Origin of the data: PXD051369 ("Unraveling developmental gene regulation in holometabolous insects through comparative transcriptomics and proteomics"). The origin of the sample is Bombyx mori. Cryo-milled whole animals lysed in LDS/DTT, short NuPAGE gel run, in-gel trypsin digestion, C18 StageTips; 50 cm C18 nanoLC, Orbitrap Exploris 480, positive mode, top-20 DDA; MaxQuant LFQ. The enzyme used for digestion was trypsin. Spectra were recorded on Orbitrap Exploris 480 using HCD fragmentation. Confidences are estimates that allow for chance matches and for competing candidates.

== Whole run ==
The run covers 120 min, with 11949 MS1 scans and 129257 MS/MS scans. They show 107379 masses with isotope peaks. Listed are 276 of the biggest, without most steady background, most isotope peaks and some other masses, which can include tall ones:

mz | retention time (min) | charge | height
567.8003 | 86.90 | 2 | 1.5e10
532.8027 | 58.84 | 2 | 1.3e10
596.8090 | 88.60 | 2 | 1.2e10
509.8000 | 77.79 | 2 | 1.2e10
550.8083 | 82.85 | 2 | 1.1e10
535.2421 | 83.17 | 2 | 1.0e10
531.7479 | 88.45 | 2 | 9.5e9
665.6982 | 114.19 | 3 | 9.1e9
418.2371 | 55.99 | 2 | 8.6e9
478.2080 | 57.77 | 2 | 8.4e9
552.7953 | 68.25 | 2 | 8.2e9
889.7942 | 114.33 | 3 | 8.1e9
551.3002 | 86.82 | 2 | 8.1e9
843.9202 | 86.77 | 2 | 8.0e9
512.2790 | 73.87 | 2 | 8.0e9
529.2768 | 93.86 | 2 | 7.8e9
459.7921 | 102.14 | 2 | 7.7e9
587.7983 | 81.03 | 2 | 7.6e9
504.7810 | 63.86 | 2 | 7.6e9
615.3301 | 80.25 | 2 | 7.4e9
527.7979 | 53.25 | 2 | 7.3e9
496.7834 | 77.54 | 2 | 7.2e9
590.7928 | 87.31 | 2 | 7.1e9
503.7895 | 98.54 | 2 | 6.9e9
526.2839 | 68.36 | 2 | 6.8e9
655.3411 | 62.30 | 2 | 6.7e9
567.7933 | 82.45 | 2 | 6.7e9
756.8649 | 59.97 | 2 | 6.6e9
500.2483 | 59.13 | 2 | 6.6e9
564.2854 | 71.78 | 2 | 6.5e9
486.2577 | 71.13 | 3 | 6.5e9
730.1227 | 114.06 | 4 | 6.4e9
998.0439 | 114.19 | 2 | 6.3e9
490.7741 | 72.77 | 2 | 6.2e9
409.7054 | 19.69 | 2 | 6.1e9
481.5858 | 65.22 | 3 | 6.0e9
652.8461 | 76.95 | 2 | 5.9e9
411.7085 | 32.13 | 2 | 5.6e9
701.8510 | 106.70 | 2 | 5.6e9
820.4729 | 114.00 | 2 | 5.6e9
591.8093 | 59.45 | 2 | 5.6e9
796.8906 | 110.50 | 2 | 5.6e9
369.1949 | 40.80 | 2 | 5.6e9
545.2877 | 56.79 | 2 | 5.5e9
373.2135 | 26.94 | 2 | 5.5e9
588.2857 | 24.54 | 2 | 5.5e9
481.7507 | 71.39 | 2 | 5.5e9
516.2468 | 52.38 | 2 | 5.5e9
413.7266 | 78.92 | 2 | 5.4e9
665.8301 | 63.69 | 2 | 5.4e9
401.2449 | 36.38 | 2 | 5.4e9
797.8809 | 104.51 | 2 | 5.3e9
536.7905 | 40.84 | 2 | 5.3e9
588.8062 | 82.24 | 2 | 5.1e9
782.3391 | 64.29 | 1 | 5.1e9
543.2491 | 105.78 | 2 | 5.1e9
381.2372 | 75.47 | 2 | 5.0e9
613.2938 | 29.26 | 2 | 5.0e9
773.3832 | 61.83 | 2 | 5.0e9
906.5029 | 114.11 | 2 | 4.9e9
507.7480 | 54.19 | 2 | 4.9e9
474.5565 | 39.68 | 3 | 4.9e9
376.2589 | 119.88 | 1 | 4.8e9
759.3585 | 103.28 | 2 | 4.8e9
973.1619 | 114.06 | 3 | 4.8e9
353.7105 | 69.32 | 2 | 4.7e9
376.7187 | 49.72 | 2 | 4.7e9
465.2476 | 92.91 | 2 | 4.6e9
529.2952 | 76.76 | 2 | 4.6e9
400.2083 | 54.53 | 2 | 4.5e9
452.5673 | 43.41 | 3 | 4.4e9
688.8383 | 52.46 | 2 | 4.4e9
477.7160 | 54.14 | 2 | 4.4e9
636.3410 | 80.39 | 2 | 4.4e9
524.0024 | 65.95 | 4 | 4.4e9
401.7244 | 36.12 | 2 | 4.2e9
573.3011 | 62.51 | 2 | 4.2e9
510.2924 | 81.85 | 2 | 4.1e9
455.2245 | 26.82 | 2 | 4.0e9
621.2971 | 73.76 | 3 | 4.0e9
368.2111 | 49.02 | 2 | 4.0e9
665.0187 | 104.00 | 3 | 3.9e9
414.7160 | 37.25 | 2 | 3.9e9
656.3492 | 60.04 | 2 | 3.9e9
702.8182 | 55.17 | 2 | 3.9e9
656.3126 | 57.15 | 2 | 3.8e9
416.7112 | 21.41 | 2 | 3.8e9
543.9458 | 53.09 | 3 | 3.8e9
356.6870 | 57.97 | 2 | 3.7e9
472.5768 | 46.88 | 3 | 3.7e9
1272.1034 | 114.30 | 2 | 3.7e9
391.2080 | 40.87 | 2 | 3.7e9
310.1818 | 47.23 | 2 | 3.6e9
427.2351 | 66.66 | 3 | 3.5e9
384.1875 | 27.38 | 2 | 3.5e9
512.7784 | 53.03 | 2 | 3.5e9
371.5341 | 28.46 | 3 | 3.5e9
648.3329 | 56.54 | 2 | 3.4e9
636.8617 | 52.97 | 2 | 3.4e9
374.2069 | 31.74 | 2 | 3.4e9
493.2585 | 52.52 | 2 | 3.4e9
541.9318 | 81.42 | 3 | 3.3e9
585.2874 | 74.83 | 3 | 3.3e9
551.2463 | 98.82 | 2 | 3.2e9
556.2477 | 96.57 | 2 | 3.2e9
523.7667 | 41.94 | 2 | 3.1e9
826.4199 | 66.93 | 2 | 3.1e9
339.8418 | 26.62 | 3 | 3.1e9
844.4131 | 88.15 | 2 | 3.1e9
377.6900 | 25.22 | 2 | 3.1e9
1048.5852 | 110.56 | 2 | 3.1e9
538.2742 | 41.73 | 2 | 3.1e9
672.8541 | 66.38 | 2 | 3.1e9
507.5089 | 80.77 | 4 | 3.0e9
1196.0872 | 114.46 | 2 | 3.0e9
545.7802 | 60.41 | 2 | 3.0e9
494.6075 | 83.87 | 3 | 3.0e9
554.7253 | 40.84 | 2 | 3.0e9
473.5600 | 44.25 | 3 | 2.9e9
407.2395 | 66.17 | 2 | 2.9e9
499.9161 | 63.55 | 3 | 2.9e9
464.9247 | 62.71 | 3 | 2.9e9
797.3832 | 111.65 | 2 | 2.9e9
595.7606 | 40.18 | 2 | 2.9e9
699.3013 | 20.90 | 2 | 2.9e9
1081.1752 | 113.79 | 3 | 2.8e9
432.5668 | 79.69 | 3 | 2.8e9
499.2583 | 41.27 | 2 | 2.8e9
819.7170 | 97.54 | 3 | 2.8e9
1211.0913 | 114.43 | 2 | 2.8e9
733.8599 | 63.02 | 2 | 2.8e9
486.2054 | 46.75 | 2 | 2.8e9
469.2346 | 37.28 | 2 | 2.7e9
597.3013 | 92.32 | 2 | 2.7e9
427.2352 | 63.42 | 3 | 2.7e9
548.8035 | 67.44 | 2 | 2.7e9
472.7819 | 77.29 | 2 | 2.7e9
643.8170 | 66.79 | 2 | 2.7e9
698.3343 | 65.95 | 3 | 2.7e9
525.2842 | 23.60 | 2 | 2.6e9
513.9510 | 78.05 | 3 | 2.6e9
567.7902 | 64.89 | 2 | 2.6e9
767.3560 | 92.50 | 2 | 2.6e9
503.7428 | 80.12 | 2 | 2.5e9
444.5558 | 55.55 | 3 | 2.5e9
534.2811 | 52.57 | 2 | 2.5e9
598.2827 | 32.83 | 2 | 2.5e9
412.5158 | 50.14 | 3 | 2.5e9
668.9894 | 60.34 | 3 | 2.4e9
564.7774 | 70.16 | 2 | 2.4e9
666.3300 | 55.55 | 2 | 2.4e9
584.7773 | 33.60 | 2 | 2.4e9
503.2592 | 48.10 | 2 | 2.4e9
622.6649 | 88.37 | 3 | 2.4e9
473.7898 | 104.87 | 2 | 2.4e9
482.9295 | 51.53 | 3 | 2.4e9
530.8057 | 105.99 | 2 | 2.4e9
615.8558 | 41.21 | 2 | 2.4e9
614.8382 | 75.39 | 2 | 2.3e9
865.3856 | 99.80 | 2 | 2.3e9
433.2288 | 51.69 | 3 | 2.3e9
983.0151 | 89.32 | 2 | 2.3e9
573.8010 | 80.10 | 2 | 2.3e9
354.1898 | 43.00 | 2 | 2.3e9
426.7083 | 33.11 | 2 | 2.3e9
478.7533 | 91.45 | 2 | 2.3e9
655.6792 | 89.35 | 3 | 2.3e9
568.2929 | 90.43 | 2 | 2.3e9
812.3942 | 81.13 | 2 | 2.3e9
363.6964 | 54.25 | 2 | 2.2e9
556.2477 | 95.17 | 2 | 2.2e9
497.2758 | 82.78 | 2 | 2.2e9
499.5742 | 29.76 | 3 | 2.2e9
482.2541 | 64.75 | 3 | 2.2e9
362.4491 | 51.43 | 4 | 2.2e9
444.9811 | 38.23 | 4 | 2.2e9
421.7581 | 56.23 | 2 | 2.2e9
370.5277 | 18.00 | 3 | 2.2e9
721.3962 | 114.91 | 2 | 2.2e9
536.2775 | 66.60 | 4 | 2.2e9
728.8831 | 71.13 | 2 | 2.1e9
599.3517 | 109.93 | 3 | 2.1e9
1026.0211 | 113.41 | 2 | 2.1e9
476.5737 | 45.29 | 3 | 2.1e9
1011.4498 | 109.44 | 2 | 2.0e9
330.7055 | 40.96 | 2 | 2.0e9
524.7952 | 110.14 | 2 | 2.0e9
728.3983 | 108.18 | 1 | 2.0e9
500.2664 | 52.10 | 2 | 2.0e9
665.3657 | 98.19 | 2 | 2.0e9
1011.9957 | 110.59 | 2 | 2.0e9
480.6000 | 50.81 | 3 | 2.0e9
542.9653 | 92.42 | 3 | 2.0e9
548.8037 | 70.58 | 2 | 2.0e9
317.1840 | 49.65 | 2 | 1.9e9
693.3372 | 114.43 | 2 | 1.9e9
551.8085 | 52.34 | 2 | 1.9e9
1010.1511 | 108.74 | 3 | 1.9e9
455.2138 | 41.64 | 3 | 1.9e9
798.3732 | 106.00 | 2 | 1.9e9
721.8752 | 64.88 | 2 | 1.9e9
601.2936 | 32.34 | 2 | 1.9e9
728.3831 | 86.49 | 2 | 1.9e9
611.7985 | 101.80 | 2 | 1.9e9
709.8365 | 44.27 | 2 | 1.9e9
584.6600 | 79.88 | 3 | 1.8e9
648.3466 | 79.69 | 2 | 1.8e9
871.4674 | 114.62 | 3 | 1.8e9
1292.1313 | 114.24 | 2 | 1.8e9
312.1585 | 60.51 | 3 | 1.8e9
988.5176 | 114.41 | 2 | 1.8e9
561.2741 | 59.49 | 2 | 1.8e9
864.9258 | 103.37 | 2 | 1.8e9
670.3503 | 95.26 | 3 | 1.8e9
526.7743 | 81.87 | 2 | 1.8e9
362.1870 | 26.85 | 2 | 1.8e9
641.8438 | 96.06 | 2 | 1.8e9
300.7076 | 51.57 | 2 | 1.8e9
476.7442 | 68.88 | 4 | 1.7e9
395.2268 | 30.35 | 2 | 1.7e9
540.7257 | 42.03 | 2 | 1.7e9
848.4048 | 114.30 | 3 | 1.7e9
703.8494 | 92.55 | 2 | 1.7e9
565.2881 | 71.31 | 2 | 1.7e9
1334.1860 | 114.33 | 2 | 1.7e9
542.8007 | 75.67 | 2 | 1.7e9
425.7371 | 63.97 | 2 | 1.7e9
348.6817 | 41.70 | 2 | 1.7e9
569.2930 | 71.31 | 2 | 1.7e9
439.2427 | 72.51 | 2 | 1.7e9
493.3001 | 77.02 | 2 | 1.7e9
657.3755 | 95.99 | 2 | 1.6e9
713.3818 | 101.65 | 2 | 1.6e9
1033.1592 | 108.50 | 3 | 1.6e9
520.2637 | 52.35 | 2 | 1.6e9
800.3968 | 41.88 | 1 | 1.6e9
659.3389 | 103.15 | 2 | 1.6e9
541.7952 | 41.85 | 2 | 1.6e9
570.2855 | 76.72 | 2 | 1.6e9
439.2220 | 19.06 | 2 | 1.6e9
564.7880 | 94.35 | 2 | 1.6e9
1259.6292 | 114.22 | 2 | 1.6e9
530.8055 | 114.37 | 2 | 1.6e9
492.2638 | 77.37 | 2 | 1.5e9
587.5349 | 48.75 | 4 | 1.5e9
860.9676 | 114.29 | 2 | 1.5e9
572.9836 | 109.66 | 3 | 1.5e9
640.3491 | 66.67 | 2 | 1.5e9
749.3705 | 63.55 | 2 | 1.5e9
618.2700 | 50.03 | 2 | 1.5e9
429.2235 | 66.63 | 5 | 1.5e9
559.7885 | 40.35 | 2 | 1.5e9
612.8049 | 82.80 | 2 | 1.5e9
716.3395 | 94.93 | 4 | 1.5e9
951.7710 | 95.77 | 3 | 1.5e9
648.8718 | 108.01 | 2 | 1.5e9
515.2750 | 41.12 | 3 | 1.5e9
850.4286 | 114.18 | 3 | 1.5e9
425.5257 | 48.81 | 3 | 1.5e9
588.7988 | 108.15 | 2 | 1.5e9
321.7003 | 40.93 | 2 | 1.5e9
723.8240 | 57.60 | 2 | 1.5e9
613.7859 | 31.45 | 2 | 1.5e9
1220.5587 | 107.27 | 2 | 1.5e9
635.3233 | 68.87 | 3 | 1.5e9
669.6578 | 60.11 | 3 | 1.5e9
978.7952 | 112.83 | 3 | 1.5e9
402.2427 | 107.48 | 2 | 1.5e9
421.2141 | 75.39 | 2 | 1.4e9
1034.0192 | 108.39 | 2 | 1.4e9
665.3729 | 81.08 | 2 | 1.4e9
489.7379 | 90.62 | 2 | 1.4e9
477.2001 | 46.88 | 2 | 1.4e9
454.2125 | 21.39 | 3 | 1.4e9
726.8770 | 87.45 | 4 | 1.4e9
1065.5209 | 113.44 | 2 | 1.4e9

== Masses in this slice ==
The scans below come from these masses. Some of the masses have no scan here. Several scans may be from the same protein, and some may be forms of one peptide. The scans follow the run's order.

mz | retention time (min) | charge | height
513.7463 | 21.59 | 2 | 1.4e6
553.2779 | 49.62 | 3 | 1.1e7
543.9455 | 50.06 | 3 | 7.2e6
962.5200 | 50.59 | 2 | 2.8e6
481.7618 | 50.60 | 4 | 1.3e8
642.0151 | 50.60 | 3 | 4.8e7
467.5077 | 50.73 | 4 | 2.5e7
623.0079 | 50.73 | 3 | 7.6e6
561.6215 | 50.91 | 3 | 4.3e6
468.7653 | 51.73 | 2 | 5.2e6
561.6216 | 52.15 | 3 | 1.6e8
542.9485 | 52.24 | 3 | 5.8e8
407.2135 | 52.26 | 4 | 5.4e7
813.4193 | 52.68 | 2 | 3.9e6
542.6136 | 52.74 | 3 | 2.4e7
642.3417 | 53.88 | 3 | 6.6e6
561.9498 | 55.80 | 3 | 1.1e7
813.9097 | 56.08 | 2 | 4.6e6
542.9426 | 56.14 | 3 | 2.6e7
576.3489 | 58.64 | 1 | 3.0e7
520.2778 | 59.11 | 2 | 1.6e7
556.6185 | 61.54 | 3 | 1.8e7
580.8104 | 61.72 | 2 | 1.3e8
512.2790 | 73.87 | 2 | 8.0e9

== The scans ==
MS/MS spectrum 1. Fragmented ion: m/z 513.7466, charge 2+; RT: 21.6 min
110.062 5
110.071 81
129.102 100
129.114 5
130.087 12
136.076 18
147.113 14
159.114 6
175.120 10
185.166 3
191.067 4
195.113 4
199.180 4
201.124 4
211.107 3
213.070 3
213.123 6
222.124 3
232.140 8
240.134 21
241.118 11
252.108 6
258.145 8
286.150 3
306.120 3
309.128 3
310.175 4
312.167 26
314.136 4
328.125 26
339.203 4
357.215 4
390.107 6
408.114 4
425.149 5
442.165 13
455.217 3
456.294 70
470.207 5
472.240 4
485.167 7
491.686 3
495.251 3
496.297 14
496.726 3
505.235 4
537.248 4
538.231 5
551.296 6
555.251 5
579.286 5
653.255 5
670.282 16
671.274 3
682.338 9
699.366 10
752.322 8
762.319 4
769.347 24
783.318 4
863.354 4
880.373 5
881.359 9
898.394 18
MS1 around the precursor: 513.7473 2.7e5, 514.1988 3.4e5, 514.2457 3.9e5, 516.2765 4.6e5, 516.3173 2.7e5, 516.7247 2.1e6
First choice: KEVDINHGD, confident, 99%
Protein: Egg-specific protein (693022, Q17219)
Fragment assignments:
immonium H	110.071
y2	191.067
b2-H2O	240.134
b2-NH3	241.118
internal-NH	252.108
b2	258.145
internal-NHG	309.128
y3	328.125
b3-H2O	339.203
b3	357.215
y4	442.165
b4-NH3	455.217
b4	472.240
p-NH3^2+	505.235
y5-H2O	537.248
y5-NH3	538.231
y5	555.251
y6-NH3	653.255
y6	670.282
b6-NH3	682.338
b6	699.366
y7-NH3	752.322
y7	769.347
y8-H2O	880.373
y8-NH3	881.359
y8	898.394

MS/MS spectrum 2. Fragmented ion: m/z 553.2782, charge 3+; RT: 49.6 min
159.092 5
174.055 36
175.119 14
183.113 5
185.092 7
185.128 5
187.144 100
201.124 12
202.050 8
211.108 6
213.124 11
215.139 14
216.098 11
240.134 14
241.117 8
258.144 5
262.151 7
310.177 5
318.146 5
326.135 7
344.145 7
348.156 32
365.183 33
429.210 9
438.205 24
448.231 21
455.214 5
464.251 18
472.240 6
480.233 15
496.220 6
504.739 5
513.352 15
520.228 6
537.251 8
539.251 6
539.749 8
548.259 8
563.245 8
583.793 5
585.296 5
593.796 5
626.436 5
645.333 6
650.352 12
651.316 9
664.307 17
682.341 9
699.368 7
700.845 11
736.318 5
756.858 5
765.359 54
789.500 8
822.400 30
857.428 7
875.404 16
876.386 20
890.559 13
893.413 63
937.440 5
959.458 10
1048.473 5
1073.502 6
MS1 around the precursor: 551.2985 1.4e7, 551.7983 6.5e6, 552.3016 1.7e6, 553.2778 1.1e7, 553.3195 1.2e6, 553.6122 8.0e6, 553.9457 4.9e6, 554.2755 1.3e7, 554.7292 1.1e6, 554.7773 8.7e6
Relative to scan 1, the neutral mass is about 631.33 Da heavier. Recurring here: scan 1's b2, b4 and b6. Shifted by that mass: that scan's y2 to 822.400 (y7 here), y3 to 959.458 (y8 here), y4 to 1073.502 (y9 here).
First choice: KEVDINHGDSVVW(diox)K, fairly confident, 90%
Protein: Egg-specific protein (693022, Q17219)
Fragment assignments:
immonium W	159.092
b2-H2O	240.134
b2-NH3	241.117
b2	258.144
internal-EVD-H2O	326.135
internal-EVD	344.145
y2-NH3	348.156
y2	365.183
b4-NH3	455.214
y3	464.251
b4	472.240
y8^2+	480.233
b9^2+	504.739
y9^2+	537.251
b10-H2O^2+	539.251
b10-NH3^2+	539.749
b10^2+	548.259
y10^2+	593.796
y5	650.352
y11^2+	651.316
b6-NH3	682.341
b6	699.368
y12^2+	700.845
y13-NH3^2+	756.858
y13^2+	765.359
y7	822.400
y8	959.458
y9	1073.502

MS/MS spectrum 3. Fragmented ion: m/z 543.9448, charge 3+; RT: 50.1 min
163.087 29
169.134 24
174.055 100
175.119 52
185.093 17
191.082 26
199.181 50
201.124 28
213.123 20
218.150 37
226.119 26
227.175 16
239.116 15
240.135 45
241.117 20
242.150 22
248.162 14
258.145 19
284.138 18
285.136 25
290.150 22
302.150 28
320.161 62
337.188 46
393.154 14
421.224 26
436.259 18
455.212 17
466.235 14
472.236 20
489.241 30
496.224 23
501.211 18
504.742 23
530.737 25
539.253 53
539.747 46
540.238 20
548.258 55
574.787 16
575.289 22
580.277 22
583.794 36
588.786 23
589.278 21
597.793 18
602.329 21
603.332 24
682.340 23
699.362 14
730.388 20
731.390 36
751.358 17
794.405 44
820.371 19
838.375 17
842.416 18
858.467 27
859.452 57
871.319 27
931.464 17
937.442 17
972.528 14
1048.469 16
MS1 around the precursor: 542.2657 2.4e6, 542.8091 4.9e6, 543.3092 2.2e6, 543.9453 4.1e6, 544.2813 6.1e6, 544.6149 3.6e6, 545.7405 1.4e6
Compared with scan 2, the neutral mass is about 28.00 Da lighter. Recurring here: scan 2's b2, b4, b6, b9^2+ and b10^2+. Shifted by that mass, divided by the ion's charge: that scan's y2 to 337.188, y3 to 436.259, y7 to 794.405, y8 to 931.464, y8^2+ to 466.235.
First choice: KEVDINHGDSVVW(kyn)K, fairly confident, 85%
Protein: Egg-specific protein (693022, Q17219)
Fragment assignments:
b2-H2O	240.135
b2-NH3	241.117
b2	258.145
y2-NH3	320.161
y2	337.188
y3	436.259
b4-NH3	455.212
y8^2+	466.235
b4	472.236
b9-NH3^2+	496.224
b9^2+	504.742
b10-H2O^2+	539.253
b10-NH3^2+	539.747
b10^2+	548.258
b11-H2O^2+	588.786
b11-NH3^2+	589.278
b11^2+	597.793
b6-NH3	682.340
b6	699.362
y7	794.405
y8	931.464

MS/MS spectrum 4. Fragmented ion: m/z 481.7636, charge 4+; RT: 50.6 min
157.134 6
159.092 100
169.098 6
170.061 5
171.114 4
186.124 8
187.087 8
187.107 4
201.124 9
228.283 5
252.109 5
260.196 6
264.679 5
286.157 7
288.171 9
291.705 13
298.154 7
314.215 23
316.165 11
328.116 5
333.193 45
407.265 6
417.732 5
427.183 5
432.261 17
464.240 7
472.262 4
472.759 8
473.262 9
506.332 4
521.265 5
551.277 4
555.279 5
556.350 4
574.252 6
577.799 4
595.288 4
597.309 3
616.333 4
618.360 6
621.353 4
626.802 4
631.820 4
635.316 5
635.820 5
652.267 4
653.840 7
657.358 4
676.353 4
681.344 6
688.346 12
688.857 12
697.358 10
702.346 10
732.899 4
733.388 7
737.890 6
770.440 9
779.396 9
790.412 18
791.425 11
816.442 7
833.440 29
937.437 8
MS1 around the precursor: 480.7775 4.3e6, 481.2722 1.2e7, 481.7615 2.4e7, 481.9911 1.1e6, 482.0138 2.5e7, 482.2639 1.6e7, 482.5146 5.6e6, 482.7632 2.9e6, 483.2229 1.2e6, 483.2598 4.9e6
First choice: LK(cam)KEVDINHGDSVVWK, doubtful, 35%; alternatively LKK(cam)EVDINHGDSVVWK, doubtful, 35%; alternatively (cam)-LKKEVDINHGDSVVWK, doubtful, 15%
Protein: Egg-specific protein (693022, Q17219)
Fragment assignments (top candidate):
immonium W	159.092
internal-SV-H2O	169.098
internal-SV	187.107
internal-NH	252.109
internal-VW	286.157
y2-NH3	316.165
y2	333.193
y3	432.261
y8^2+	464.240
y9^2+	521.265
b4	556.350
y10^2+	577.799
y5	618.360
y11-NH3^2+	626.802
y11^2+	635.316
y11^2+ iso1	635.820
b11^2+	653.840
b12-H2O^2+	688.346
b12-NH3^2+	688.857
b12^2+	697.358
y6	733.388
b13-H2O^2+	737.890
b6	770.440
y7	790.412

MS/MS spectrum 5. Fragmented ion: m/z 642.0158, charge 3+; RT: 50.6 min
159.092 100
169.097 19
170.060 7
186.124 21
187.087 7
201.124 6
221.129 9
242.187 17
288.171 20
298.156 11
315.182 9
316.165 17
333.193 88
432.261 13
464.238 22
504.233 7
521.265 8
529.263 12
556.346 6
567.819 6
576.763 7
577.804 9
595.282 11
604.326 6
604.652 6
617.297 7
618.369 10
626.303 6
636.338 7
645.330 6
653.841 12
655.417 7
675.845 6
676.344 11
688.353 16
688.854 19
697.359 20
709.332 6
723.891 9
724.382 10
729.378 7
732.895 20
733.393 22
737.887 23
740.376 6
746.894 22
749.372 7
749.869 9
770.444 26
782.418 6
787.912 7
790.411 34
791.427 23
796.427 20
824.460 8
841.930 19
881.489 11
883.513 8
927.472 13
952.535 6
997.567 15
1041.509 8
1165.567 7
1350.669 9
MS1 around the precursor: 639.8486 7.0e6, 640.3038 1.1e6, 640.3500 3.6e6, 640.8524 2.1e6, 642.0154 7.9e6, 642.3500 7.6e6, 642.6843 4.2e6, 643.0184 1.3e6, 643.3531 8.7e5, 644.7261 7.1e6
First choice: LKK(cam)EVDINHGDSVVWK, fairly confident, 85%
Protein: Egg-specific protein (693022, Q17219)
Fragment assignments:
immonium W	159.092
b2	242.187
y2-H2O	315.182
y2-NH3	316.165
y2	333.193
y3	432.261
y8^2+	464.238
y9^2+	521.265
internal-K(cam)EVD	529.263
b4	556.346
b9^2+	567.819
y10^2+	577.804
y5	618.369
p-NH3^3+	636.338
b11-NH3^2+	645.330
b11^2+	653.841
b5	655.417
y12-H2O^2+	675.845
y12-NH3^2+	676.344
b12-H2O^2+	688.353
b12-H2O^2+ iso1	688.854
b12^2+	697.359
y6	733.393
b13-H2O^2+	737.887
b13^2+	746.894
y13^2+	749.372
y13^2+ iso1	749.869
b6	770.444
b14-NH3^2+	787.912
y7	790.411
b14^2+	796.427
y14^2+	841.930
y8	927.472
b8	997.567
y9	1041.509
y12-H2O	1350.669

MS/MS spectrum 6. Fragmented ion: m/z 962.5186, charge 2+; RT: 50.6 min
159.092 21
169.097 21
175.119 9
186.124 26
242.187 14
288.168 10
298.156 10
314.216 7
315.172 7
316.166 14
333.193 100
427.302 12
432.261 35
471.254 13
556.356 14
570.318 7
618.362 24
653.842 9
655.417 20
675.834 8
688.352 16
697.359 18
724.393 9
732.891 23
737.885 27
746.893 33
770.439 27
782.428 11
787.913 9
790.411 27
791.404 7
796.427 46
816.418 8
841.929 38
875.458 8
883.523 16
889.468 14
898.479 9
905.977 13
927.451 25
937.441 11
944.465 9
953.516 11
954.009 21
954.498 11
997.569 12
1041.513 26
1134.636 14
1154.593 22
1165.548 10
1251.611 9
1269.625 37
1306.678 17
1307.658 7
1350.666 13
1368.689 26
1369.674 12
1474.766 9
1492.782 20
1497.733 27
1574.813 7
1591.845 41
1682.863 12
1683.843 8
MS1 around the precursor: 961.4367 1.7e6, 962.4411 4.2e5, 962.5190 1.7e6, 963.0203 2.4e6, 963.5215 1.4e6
The same neutral mass as scan 5, in a different charge state and at about the same time. Shared peaks include that scan's b13^2+, b14^2+, y2, y3, y5, y7, y9 and y14^2+.
First choice: LKK(cam)EVDINHGDSVVWK, fairly confident, 90%
Protein: Egg-specific protein (693022, Q17219)
Fragment assignments:
immonium W	159.092
b2	242.187
y2-NH3	316.166
y2	333.193
b3	427.302
y3	432.261
y5	618.362
b11^2+	653.842
b5	655.417
b12-H2O^2+	688.352
b12^2+	697.359
b13-H2O^2+	737.885
b13^2+	746.893
b6	770.439
b14-NH3^2+	787.913
y7	790.411
b14^2+	796.427
y14^2+	841.929
b7	883.523
b15^2+	889.468
y15^2+	905.977
p-H2O^2+	953.516
p-NH3^2+	954.009
b8	997.569
y9	1041.513
b9	1134.636
y10	1154.593
y11-H2O	1251.611
y11	1269.625
b11	1306.678
y12	1368.689
b13-H2O	1474.766
b13	1492.782
y13	1497.733
b14-NH3	1574.813
b14	1591.845
y14	1682.863

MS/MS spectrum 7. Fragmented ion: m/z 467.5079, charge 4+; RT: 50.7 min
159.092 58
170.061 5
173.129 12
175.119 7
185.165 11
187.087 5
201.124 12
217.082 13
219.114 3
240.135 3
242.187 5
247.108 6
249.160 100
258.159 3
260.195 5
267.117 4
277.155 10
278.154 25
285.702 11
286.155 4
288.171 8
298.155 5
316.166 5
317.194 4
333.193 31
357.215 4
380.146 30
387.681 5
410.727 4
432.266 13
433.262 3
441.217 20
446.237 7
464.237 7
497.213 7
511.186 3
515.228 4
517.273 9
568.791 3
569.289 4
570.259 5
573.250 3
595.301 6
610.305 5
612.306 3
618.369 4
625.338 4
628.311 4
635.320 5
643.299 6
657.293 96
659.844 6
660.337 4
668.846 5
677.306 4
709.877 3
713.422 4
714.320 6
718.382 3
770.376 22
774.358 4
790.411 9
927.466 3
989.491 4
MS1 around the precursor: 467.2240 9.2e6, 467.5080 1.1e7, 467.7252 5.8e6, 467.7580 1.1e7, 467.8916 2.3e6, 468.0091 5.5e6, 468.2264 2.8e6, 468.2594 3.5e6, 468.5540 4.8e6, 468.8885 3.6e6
Against scan 6, the neutral mass is about 57.02 Da lighter. Shared peaks include scan 6's b2, y2, y3, y5 and y7. Moved by the same mass, divided by the ion's charge: that scan's b6 to 713.422, b11^2+ to 625.338, b12^2+ to 668.846, b13^2+ to 718.382.
First choice: LKKEVDINHGDSVVWK, confident, 99%
Protein: Egg-specific protein (693022, Q17219)
Fragment assignments:
immonium W	159.092
b2	242.187
y2-NH3	316.166
y2	333.193
b6^2+	357.215
y3	432.266
b12^3+	446.237
y8^2+	464.237
y10-H2O^2+	568.791
y10-NH3^2+	569.289
y5	618.369
b11^2+	625.338
y11^2+	635.320
b12-H2O^2+	659.844
b12-NH3^2+	660.337
b12^2+	668.846
b13-NH3^2+	709.877
b6	713.422
b13^2+	718.382
y7	790.411
y8	927.466

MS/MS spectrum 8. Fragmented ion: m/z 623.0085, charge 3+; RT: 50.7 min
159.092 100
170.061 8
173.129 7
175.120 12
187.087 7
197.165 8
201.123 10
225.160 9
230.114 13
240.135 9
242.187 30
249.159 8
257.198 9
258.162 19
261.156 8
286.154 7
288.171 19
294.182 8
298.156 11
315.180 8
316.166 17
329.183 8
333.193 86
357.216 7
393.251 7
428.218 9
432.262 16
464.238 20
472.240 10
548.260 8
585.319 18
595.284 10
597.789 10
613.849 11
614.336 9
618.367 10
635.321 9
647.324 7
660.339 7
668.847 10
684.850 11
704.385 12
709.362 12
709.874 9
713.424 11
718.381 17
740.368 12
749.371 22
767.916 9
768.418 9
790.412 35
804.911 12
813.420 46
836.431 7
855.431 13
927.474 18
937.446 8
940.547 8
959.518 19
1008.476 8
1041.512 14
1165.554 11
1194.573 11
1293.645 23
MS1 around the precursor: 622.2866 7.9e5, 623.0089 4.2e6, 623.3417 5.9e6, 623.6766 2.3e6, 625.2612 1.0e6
The same neutral mass as scan 7, in a different charge state and at about the same time. The peaks in common include scan 7's b13^2+, y2, y3, y5, y7, y8, y8^2+ and y11^2+.
First choice: LKKEVDINHGDSVVWK, confident, 99%
Protein: Egg-specific protein (693022, Q17219)
Fragment assignments:
immonium W	159.092
b2-NH3	225.160
b2	242.187
internal-KK	257.198
internal-VW-CO	258.162
internal-VW	286.154
y2-H2O	315.180
y2-NH3	316.166
y2	333.193
b6^2+	357.216
y3	432.262
y8^2+	464.238
internal-KEVD	472.240
y5	618.367
y11^2+	635.321
b12-NH3^2+	660.339
b12^2+	668.847
y12^2+	684.850
b13-NH3^2+	709.874
b6	713.424
b13^2+	718.381
y13-H2O^2+	740.368
y13^2+	749.371
b14^2+	767.916
b14^2+ iso1	768.418
y7	790.412
y14-NH3^2+	804.911
y14^2+	813.420
y8	927.474
b8	940.547
y9	1041.512

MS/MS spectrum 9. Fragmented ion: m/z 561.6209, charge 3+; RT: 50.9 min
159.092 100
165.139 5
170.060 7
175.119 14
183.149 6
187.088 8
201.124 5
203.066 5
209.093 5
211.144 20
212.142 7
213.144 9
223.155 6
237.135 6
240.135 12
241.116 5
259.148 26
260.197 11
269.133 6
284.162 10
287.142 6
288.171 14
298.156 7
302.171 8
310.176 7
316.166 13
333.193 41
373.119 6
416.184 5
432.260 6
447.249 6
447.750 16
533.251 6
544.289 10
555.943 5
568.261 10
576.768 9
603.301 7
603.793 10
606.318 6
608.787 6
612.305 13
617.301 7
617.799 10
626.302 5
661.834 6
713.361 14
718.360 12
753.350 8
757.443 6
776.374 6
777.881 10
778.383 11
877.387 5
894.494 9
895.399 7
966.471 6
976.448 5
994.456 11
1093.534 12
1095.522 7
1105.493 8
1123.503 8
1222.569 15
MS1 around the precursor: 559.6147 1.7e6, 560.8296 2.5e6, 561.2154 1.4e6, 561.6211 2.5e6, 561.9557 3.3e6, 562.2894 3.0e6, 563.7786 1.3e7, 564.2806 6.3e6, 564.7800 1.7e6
Relative to scan 2, this peptide measures about 25.03 Da heavier. Moved by the same mass, divided by the ion's charge: that scan's y10^2+ to 606.318, y12^2+ to 713.361, y13^2+ to 777.881.
First choice: KEVDINH(cam)GDSVVWK, tentative, 60%; alternatively KEVDINHGD(cam)SVVWK, doubtful, 10%
Protein: Egg-specific protein (693022, Q17219), if the peptide is right
Fragment assignments (top candidate):
immonium W	159.092
internal-DS	203.066
b2-H2O	240.135
b2-NH3	241.116
b5-H2O^2+	284.162
y2-NH3	316.166
y2	333.193
y3	432.260
b9^2+	533.251
p-NH3^3+	555.943
b10-NH3^2+	568.261
b10^2+	576.768
y10^2+	606.318
b11-H2O^2+	617.301
b11-H2O^2+ iso1	617.799
b11^2+	626.302
y12^2+	713.361
y13^2+	777.881
y13^2+ iso1	778.383
y8-H2O	966.471

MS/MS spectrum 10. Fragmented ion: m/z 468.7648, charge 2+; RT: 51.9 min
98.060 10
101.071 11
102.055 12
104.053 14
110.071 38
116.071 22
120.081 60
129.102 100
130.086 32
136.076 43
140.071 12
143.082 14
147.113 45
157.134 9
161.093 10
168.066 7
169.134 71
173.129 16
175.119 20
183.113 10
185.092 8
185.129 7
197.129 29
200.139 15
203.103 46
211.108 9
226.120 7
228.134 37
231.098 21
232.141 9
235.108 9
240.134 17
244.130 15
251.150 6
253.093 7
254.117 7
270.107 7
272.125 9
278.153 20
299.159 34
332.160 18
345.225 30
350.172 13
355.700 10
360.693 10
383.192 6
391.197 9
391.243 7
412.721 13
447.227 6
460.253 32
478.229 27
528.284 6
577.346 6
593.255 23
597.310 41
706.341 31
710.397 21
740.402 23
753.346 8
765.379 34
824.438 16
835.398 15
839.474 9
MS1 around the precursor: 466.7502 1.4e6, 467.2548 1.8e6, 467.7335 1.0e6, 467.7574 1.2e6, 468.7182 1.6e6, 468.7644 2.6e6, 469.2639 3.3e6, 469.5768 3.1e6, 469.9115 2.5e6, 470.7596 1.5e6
First choice: PVYSVIMK, confident, 99%
Protein: Egg-specific protein (693022, Q17219)
Fragment assignments:
immonium M	104.053
y1-H2O	129.102
y1-NH3	130.086
immonium Y	136.076
y1	147.113
a2	169.134
b2	197.129
y2	278.153
internal-VYS-H2O	332.160
internal-VYS	350.172
y3	391.243
b4	447.227
p-NH3^2+	460.253
b5-H2O	528.284
y5	577.346
y6	740.402
y7	839.474

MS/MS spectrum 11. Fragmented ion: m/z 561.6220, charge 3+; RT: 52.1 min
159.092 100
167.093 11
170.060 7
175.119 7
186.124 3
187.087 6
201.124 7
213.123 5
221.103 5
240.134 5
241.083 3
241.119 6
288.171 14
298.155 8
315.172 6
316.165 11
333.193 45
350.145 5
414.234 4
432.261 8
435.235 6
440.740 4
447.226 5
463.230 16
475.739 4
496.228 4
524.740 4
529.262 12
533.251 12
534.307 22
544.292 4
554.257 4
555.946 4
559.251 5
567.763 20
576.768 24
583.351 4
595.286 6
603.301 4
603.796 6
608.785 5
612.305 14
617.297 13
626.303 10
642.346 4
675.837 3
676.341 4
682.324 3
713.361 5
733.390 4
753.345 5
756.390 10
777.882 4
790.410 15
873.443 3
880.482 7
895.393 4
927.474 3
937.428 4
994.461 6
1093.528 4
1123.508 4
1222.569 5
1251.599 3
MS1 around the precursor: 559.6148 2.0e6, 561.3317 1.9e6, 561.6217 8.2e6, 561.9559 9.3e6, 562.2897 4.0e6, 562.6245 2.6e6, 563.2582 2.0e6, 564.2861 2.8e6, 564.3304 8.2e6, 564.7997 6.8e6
First choice: KEVD(cam)INHGDSVVWK, doubtful, 30%; alternatively K(cam)EVDINHGDSVVWK, doubtful, 5%
Protein: Egg-specific protein (693022, Q17219), if the peptide is right
Fragment assignments (top candidate):
immonium W	159.092
b2-H2O	240.134
b2-NH3	241.119
y2-NH3	316.165
y2	333.193
y3	432.261
b7^2+	447.226
b8^2+	475.739
b9-NH3^2+	524.740
b4	529.262
b9^2+	533.251
p-NH3^3+	555.946
b10-H2O^2+	567.763
b10^2+	576.768
b11-H2O^2+	617.297
b11^2+	626.303
b5	642.346
b12^2+	675.837
b12^2+ iso1	676.341
y12^2+	713.361
y6	733.390
b6	756.390
y13^2+	777.882
y7	790.410
y8	927.474
b11	1251.599

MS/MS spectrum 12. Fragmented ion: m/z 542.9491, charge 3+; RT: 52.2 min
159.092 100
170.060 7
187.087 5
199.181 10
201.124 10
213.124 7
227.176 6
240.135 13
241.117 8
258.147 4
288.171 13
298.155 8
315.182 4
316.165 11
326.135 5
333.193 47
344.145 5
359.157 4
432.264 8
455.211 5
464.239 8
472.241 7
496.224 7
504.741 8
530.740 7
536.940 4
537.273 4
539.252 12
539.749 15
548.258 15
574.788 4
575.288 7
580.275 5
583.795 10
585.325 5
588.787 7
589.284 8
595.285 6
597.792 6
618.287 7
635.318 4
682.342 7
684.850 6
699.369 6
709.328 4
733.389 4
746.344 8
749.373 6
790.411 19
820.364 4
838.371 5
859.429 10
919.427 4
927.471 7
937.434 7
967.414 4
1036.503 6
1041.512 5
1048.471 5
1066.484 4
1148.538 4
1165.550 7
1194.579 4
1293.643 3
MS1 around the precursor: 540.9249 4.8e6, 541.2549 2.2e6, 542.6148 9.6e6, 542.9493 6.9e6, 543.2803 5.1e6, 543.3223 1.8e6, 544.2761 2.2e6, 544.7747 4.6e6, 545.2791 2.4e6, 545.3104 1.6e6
First choice: KEVDINHGDSVVWK with an M+1 precursor, confident, 99%
Protein: Egg-specific protein (693022, Q17219)
Fragment assignments:
immonium W	159.092
b2-H2O	240.135
b2-NH3	241.117
b2	258.147
y2-H2O	315.182
y2-NH3	316.165
internal-EVD-H2O	326.135
y2	333.193
internal-EVD	344.145
internal-GDSV	359.157
y3	432.264
b4-NH3	455.211
y8^2+	464.239
b4	472.241
b9-NH3^2+	496.224
b9^2+	504.741
p-NH3^3+	536.940
p-NH3^3+ iso1	537.273
b10-H2O^2+	539.252
b10-NH3^2+	539.749
b10^2+	548.258
b5	585.325
b11-H2O^2+	588.787
b11-NH3^2+	589.284
b11^2+	597.792
y11^2+	635.318
b6-NH3	682.342
y12^2+	684.850
b6	699.369
y6	733.389
y13^2+	749.373
y7	790.411
y8	927.471
y9	1041.512
b11	1194.579
b12	1293.643

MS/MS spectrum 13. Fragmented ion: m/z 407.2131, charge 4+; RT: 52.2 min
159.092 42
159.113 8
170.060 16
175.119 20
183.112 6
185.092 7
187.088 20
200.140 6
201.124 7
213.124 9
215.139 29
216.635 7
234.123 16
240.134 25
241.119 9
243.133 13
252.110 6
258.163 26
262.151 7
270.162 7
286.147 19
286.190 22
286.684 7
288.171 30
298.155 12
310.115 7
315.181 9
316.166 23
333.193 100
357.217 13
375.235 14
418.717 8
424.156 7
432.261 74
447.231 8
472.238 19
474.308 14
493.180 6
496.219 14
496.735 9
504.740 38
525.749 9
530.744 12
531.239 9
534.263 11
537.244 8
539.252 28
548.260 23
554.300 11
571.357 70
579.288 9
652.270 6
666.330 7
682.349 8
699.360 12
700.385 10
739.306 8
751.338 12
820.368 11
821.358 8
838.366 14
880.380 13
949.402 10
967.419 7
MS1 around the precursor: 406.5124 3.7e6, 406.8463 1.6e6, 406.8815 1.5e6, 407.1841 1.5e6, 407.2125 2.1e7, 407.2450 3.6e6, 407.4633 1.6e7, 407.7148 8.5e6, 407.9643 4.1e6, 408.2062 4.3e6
Against scan 3, the neutral mass is about 3.99 Da lighter. The peaks in common include that scan's b4, b6, b9^2+ and b10^2+. Shifted by that mass: scan 3's y2 to 333.193, y3 to 432.261.
First choice: KEVDINHGDSVVWK, confident, 99%
Protein: Egg-specific protein (693022, Q17219)
Fragment assignments:
immonium W	159.092
y3^2+	216.635
b2-H2O	240.134
b2-NH3	241.119
internal-NH	252.110
internal-HGD	310.115
y2-H2O	315.181
y2-NH3	316.166
y2	333.193
b3	357.217
b7^2+	418.717
internal-NHGD	424.156
y3	432.261
b8^2+	447.231
b4	472.238
b9-NH3^2+	496.219
b9^2+	504.740
b10-H2O^2+	539.252
b10^2+	548.260
b6-NH3	682.349
b6	699.360

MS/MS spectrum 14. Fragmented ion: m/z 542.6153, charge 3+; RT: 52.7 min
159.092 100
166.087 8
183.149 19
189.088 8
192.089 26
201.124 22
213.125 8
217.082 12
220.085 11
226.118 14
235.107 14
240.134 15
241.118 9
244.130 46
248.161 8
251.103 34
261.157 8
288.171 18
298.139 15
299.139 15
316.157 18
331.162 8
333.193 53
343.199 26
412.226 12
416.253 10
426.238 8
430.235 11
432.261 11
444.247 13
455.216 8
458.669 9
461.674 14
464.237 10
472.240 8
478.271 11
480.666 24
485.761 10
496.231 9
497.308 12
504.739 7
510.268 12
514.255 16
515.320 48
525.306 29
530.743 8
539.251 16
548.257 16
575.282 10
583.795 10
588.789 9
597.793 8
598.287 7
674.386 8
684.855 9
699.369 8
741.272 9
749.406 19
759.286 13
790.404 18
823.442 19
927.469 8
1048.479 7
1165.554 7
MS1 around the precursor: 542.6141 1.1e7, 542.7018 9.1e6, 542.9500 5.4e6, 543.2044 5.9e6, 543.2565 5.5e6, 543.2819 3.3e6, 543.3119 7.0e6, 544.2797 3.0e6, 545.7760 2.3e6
Same neutral mass as scan 13, in a different charge state and at about the same time. Recurring here: scan 13's b4, b6, b9^2+, b10^2+, y2 and y3.
First choice: KEVDINHGDSVVWK, confident, 99%
Protein: Egg-specific protein (693022, Q17219)
Fragment assignments:
immonium W	159.092
b2-H2O	240.134
b2-NH3	241.118
y2	333.193
y3	432.261
a4	444.247
b4-NH3	455.216
y8^2+	464.237
b4	472.240
b9-NH3^2+	496.231
b9^2+	504.739
b10-H2O^2+	539.251
b10^2+	548.257
b11-H2O^2+	588.789
b11^2+	597.793
y12^2+	684.855
b6	699.369
y7	790.404
y8	927.469

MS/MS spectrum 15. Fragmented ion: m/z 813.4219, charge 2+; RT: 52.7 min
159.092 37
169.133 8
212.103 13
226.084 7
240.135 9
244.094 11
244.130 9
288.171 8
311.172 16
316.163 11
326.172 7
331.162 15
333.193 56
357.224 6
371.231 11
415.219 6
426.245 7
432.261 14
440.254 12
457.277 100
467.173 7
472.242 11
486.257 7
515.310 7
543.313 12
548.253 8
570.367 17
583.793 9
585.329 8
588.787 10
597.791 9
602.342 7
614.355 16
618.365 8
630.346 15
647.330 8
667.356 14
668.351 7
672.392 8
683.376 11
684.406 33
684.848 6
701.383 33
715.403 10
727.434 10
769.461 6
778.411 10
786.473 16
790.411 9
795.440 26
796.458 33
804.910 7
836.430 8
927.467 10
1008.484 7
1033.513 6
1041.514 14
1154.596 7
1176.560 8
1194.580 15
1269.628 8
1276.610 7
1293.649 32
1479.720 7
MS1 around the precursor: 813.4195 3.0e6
Same neutral mass as scan 14, at another charge and at about the same time. The peaks in common include that scan's b4, b10^2+, b11^2+, y2, y3, y7, y8 and y12^2+.
First choice: KEVDINHGDSVVWK, confident, 99%
Protein: Egg-specific protein (693022, Q17219)
Fragment assignments:
immonium W	159.092
b2-H2O	240.135
y2-NH3	316.163
y2	333.193
y3	432.261
b4	472.242
b10^2+	548.253
b5	585.329
b11-H2O^2+	588.787
b11^2+	597.791
y5	618.365
b12^2+	647.330
y12^2+	684.848
y7	790.411
p-NH3^2+	804.910
b7	836.430
y8	927.467
b9	1008.484
y9	1041.514
y10	1154.596
b11-H2O	1176.560
b11	1194.580
y11	1269.628
b12-NH3	1276.610
b12	1293.649
b13	1479.720

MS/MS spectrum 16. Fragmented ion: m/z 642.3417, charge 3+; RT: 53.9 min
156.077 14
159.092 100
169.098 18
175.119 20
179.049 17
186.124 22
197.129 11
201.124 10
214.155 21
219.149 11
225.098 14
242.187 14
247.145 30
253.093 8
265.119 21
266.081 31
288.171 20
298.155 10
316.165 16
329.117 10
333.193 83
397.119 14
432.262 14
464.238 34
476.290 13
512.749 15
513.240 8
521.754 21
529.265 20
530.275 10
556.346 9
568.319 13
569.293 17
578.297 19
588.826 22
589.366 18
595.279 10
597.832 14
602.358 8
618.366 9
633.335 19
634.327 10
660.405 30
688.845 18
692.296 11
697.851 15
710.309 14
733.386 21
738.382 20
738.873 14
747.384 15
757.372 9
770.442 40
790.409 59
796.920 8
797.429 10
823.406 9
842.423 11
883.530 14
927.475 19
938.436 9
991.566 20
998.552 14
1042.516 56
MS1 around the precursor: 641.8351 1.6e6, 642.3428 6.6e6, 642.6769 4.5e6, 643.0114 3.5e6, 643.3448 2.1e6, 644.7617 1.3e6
Against scan 5, this peptide measures about 0.98 Da heavier. The peaks in common include that scan's b2, y2, y3, y5, y6, y7, y8 and y8^2+. Moved by the same mass, divided by the ion's charge: scan 5's b8 to 998.552, b12^2+ to 697.851, b13^2+ to 747.384, b14^2+ to 796.920, y14^2+ to 842.423.
First choice: LKK(cm)EVDINHGDSVVWK, leaning, 65%
Protein: Egg-specific protein (693022, Q17219), if the peptide is right
Fragment assignments:
immonium W	159.092
b2	242.187
y2-NH3	316.165
y2	333.193
y3	432.262
y8^2+	464.238
y9-NH3^2+	512.749
y10-NH3^2+	569.293
y5	618.366
b12-H2O^2+	688.845
b12^2+	697.851
y6	733.386
b13-H2O^2+	738.382
b13-NH3^2+	738.873
b13^2+	747.384
y7	790.409
b14^2+	796.920
b14^2+ iso1	797.429
y14^2+	842.423
y8	927.475
b8	998.552

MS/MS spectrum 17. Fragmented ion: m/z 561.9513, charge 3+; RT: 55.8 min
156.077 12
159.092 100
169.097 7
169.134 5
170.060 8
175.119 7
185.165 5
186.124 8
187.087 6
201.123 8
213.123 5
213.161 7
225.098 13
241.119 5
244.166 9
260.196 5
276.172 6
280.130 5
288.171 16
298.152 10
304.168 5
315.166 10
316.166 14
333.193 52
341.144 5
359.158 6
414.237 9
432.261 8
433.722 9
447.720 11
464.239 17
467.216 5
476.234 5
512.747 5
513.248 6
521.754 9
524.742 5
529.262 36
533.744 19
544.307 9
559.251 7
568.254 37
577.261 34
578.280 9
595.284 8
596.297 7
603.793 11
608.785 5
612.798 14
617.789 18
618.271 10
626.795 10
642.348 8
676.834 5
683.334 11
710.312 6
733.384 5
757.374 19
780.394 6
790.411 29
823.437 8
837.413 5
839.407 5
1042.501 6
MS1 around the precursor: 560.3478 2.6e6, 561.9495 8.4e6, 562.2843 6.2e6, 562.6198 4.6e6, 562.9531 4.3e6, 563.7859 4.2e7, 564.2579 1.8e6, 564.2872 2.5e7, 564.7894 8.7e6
Against scan 15, the neutral mass is about 58.00 Da heavier. Shared peaks include scan 15's y2, y3 and y7. Moved by the same mass, divided by the ion's charge: scan 15's b10^2+ to 577.261, b11^2+ to 626.795.
First choice: K(cm)EVDINHGDSVVWK, tentative, 55%
Protein: Egg-specific protein (693022, Q17219), if the peptide is right
Fragment assignments:
immonium W	159.092
y2-NH3	316.166
y2	333.193
internal-GDSV	359.158
y3	432.261
b7^2+	447.720
y8^2+	464.239
b8^2+	476.234
y9-NH3^2+	512.747
y9-NH3^2+ iso1	513.248
b9-H2O^2+	524.742
b9^2+	533.744
b10-H2O^2+	568.254
b10^2+	577.261
b11-H2O^2+	617.789
b11^2+	626.795
y6	733.384
b6	757.374
y7	790.411

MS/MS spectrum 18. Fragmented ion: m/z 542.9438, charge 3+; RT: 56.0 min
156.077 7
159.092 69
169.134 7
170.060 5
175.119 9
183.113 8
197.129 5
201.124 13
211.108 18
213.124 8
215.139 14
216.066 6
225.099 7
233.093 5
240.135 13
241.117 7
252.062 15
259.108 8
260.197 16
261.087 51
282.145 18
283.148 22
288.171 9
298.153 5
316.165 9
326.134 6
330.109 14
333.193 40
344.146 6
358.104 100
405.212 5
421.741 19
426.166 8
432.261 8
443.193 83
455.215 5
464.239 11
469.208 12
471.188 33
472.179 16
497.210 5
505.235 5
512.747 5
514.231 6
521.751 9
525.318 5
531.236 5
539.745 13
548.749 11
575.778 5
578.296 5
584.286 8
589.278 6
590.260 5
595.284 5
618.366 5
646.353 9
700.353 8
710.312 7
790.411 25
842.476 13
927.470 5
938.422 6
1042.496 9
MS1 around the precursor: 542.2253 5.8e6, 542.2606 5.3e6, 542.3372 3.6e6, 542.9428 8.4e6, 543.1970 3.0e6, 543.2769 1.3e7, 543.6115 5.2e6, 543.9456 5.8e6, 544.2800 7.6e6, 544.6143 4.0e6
Compared with scan 15, the neutral mass is about 0.98 Da heavier. Shared peaks include scan 15's y2, y3, y5, y7 and y8. Moved by the same mass, divided by the ion's charge: that scan's b10^2+ to 548.749, y9 to 1042.496.
First choice: KEVDIN(deam)HGDSVVWK, confident, 99%
Protein: Egg-specific protein (693022, Q17219)
Fragment assignments:
immonium W	159.092
b2-H2O	240.135
b2-NH3	241.117
y2-NH3	316.165
internal-EVD-H2O	326.134
y2	333.193
internal-EVD	344.146
y3	432.261
b4-NH3	455.215
y8^2+	464.239
b9^2+	505.235
y9-H2O^2+	512.747
y9^2+	521.751
b10-H2O^2+	539.745
b10^2+	548.749
y10^2+	578.296
b11-H2O^2+	589.278
y5	618.366
b6	700.353
y7	790.411
y8	927.470
y9	1042.496

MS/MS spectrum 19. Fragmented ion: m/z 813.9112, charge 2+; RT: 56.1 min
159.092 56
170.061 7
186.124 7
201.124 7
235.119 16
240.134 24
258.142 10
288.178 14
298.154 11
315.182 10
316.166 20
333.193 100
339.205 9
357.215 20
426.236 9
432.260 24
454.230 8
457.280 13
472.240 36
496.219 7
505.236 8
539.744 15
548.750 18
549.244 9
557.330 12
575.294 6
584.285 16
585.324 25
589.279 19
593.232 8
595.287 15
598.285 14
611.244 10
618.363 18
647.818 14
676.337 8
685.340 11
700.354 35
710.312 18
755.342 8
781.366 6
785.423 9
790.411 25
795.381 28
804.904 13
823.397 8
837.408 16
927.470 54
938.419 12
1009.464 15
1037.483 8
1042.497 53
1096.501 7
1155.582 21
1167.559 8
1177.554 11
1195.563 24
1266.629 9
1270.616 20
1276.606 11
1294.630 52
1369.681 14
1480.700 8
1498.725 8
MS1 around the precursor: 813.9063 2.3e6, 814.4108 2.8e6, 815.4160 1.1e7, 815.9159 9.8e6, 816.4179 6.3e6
The same neutral mass as scan 18, in a different charge state and at about the same time. Shared peaks include that scan's b9^2+, b10^2+, y2, y3, y5, y7, y8 and y9.
First choice: KEVDIN(deam)HGDSVVWK, confident, 99%
Protein: Egg-specific protein (693022, Q17219)
Fragment assignments:
immonium W	159.092
b2-H2O	240.134
b2	258.142
y2-H2O	315.182
y2-NH3	316.166
y2	333.193
b3-H2O	339.205
b3	357.215
y3	432.260
b4-H2O	454.230
b4	472.240
b9^2+	505.236
b10-H2O^2+	539.744
b10^2+	548.750
a5	557.330
b5	585.324
b11-H2O^2+	589.279
b11^2+	598.285
y5	618.363
b12^2+	647.818
y12-H2O^2+	676.337
y12^2+	685.340
b6	700.354
y7	790.411
p-H2O^2+	804.904
b7	837.408
y8	927.470
b9	1009.464
y9	1042.497
b10	1096.501
y10	1155.582
a11	1167.559
b11-H2O	1177.554
b11	1195.563
a12	1266.629
y11	1270.616
b12-H2O	1276.606
b12	1294.630
y12	1369.681
b13	1480.700
y13	1498.725

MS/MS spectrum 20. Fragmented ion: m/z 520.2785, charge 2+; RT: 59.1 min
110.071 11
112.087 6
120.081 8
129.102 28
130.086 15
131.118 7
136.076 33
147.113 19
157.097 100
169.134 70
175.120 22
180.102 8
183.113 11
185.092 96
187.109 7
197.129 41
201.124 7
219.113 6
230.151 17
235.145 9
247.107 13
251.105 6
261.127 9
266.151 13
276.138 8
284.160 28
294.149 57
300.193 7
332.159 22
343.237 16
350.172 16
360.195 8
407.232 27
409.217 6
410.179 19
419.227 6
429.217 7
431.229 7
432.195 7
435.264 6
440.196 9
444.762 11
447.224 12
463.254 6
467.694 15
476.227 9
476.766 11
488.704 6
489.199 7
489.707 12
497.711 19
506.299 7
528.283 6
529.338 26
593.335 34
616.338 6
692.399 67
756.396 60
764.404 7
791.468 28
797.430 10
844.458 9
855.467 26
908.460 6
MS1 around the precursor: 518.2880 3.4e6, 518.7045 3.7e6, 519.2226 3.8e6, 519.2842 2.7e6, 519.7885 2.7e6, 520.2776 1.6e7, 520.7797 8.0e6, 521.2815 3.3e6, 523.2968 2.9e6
First choice: SPVYSVIM(ox)K, confident, 99%
Protein: Egg-specific protein (693022, Q17219)
Fragment assignments:
y1-H2O	129.102
y1-NH3	130.086
immonium Y	136.076
y1	147.113
a2	157.097
internal-PV-CO	169.134
b2	185.092
internal-SV	187.109
internal-PV	197.129
y2-CH4SO	230.151
internal-YS	251.105
internal-IM(ox)	261.127
b3-H2O	266.151
y2-H2O	276.138
b3	284.160
y2	294.149
internal-SVI	300.193
internal-VYS-H2O	332.159
y3-CH4SO	343.237
internal-VYS	350.172
internal-PVY	360.195
y3	407.232
y7-H2O^2+	419.227
b4-H2O	429.217
y8-CH4SO^2+	444.762
b4	447.224
internal-YSVI	463.254
y8^2+	476.766
y4	506.299
y5-CH4SO	529.338
y5	593.335
y6-CH4SO	692.399
y6	756.396
y7-CH4SO	791.468
y7	855.467

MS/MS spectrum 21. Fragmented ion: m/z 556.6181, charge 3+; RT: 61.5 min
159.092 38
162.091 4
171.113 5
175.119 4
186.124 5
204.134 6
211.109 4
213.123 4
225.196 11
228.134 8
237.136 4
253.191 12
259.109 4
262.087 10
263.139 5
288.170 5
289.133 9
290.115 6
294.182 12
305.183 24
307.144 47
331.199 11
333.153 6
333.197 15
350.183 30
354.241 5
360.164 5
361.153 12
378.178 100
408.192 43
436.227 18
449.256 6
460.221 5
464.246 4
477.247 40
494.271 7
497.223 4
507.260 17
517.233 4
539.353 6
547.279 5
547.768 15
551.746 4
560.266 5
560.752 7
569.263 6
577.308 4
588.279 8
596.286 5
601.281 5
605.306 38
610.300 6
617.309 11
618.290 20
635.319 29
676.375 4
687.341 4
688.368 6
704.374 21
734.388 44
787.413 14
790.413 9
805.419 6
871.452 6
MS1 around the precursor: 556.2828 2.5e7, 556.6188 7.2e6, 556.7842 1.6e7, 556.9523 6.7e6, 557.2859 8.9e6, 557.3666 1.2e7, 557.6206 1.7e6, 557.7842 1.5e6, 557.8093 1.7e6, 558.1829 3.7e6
First choice: unidentified

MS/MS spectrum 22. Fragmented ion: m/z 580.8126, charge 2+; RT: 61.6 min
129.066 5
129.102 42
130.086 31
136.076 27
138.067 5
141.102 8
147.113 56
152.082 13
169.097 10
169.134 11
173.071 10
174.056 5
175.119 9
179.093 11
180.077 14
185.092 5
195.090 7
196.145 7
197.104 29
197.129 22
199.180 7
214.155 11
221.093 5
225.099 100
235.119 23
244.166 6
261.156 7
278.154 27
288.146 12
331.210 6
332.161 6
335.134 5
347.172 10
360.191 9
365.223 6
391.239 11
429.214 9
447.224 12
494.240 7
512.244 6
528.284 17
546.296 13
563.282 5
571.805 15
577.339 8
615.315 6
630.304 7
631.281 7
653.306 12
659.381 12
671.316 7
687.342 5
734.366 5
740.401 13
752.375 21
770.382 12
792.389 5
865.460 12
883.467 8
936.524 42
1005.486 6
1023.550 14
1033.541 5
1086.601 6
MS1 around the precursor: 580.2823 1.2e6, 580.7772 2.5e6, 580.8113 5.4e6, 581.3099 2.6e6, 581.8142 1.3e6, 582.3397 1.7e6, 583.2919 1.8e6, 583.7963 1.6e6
Compared with scan 10, the neutral mass is about 224.10 Da heavier. The peaks in common include that scan's y1, y2, y3, y5 and y6. Moved by the same mass: that scan's b4 to 671.316 (b6 here).
First choice: HSPVYSVIMK, confident, 99%
Protein: Egg-specific protein (693022, Q17219)
Fragment assignments:
y1-H2O	129.102
y1-NH3	130.086
immonium Y	136.076
y1	147.113
internal-PV-CO	169.134
internal-SP	185.092
a2	197.104
internal-PV	197.129
b2	225.099
y2	278.154
internal-PVY	360.191
y3	391.239
internal-SPVY	447.224
internal-PVYSV	546.296
p-H2O^2+	571.805
y5	577.339
b6-H2O	653.306
internal-PVYSVI	659.381
b6	671.316
y6	740.401
b7-H2O	752.375
b7	770.382
b8-H2O	865.460
b8	883.467
y8	936.524
y9	1023.550

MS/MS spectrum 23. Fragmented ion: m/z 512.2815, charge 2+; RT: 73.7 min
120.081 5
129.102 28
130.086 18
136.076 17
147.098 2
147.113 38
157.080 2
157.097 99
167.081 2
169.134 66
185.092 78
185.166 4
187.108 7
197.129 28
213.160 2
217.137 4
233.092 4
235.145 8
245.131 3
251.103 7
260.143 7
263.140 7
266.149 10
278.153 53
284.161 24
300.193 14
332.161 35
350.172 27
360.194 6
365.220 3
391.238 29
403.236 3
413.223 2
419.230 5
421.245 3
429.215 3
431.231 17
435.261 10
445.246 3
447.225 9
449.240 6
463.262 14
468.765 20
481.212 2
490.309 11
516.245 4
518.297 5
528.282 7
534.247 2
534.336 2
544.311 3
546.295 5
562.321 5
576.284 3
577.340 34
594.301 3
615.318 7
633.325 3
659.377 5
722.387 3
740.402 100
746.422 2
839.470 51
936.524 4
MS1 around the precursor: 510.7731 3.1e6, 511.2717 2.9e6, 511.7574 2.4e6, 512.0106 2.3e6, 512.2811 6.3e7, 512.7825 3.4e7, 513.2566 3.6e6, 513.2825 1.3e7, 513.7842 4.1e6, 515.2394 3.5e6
Relative to scan 20, this peptide measures about 15.99 Da lighter. Shared peaks include that scan's b2, b3, b4 and y1. Moved by the same mass: that scan's y2 to 278.153, y3 to 391.238, y4 to 490.309, y5 to 577.340, y6 to 740.402.
First choice: SPVYSVIMK, confident, 99%
Protein: Egg-specific protein (693022, Q17219)
Fragment assignments:
y1-H2O	129.102
y1-NH3	130.086
immonium Y	136.076
y1	147.113
a2	157.097
b2-H2O	167.081
internal-PV-CO	169.134
b2	185.092
internal-VI-CO	185.166
internal-SV	187.108
internal-PV	197.129
internal-VI	213.160
internal-IM-CO	217.137
internal-YS-H2O	233.092
internal-VY-CO	235.145
internal-IM	245.131
internal-YS	251.103
y2-H2O	260.143
internal-VY	263.140
b3-H2O	266.149
y2	278.153
b3	284.161
internal-SVI	300.193
internal-VYS-H2O	332.161
internal-VYS	350.172
internal-PVY	360.194
y3	391.238
a4	419.230
b4-H2O	429.215
internal-SVIM	431.231
b4	447.225
internal-VYSV	449.240
y8^2+	468.765
y4	490.309
b5-H2O	516.245
internal-PVYSV	546.295
y5	577.340
b6-H2O	615.318
b6	633.325
internal-PVYSVI	659.377
y6-H2O	722.387
y6	740.402
y7	839.470
y8	936.524

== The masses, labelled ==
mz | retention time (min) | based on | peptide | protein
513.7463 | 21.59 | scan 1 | KEVDINHGD | Egg-specific protein (Q17219)
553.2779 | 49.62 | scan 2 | KEVDINHGDSVVW(diox)K | Egg-specific protein (Q17219)
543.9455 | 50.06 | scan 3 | KEVDINHGDSVVW(kyn)K | Egg-specific protein (Q17219)
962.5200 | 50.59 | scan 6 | LKK(cam)EVDINHGDSVVWK | Egg-specific protein (Q17219)
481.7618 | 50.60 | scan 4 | LK(cam)KEVDINHGDSVVWK (site uncertain) | Egg-specific protein (Q17219)
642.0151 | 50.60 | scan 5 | LKK(cam)EVDINHGDSVVWK | Egg-specific protein (Q17219)
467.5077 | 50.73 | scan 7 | LKKEVDINHGDSVVWK | Egg-specific protein (Q17219)
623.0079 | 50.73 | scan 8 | LKKEVDINHGDSVVWK | Egg-specific protein (Q17219)
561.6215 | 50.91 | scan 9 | KEVDINH(cam)GDSVVWK (uncertain) | Egg-specific protein (Q17219), if the peptide is right
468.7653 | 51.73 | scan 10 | PVYSVIMK | Egg-specific protein (Q17219)
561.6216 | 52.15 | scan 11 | KEVD(cam)INHGDSVVWK (only a guess) | Egg-specific protein (Q17219), if the peptide is right
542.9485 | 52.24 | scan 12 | KEVDINHGDSVVWK with an M+1 precursor | Egg-specific protein (Q17219)
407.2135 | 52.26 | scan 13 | KEVDINHGDSVVWK | Egg-specific protein (Q17219)
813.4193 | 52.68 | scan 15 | KEVDINHGDSVVWK | Egg-specific protein (Q17219)
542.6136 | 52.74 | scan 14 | KEVDINHGDSVVWK | Egg-specific protein (Q17219)
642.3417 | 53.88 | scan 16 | LKK(cm)EVDINHGDSVVWK (uncertain) | Egg-specific protein (Q17219), if the peptide is right
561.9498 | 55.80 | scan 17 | K(cm)EVDINHGDSVVWK (uncertain) | Egg-specific protein (Q17219), if the peptide is right
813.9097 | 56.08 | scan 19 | KEVDIN(deam)HGDSVVWK | Egg-specific protein (Q17219)
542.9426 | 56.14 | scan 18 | KEVDIN(deam)HGDSVVWK | Egg-specific protein (Q17219)
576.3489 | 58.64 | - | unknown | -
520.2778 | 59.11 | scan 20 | SPVYSVIM(ox)K | Egg-specific protein (Q17219)
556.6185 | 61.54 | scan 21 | unknown | -
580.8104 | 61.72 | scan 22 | HSPVYSVIMK | Egg-specific protein (Q17219)
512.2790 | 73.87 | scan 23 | SPVYSVIMK | Egg-specific protein (Q17219)

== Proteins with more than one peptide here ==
- Scans 1, 2, 3, 4, 5, 6, 7, 8, 10, 12, 13, 14, 15, 18, 19, 20, 22 and 23: 6 peptides of Egg-specific protein (693022, Q17219). These scans cover residues 107-132 of its 559 residues. Scans 9, 11, 16 and 17 may belong here too.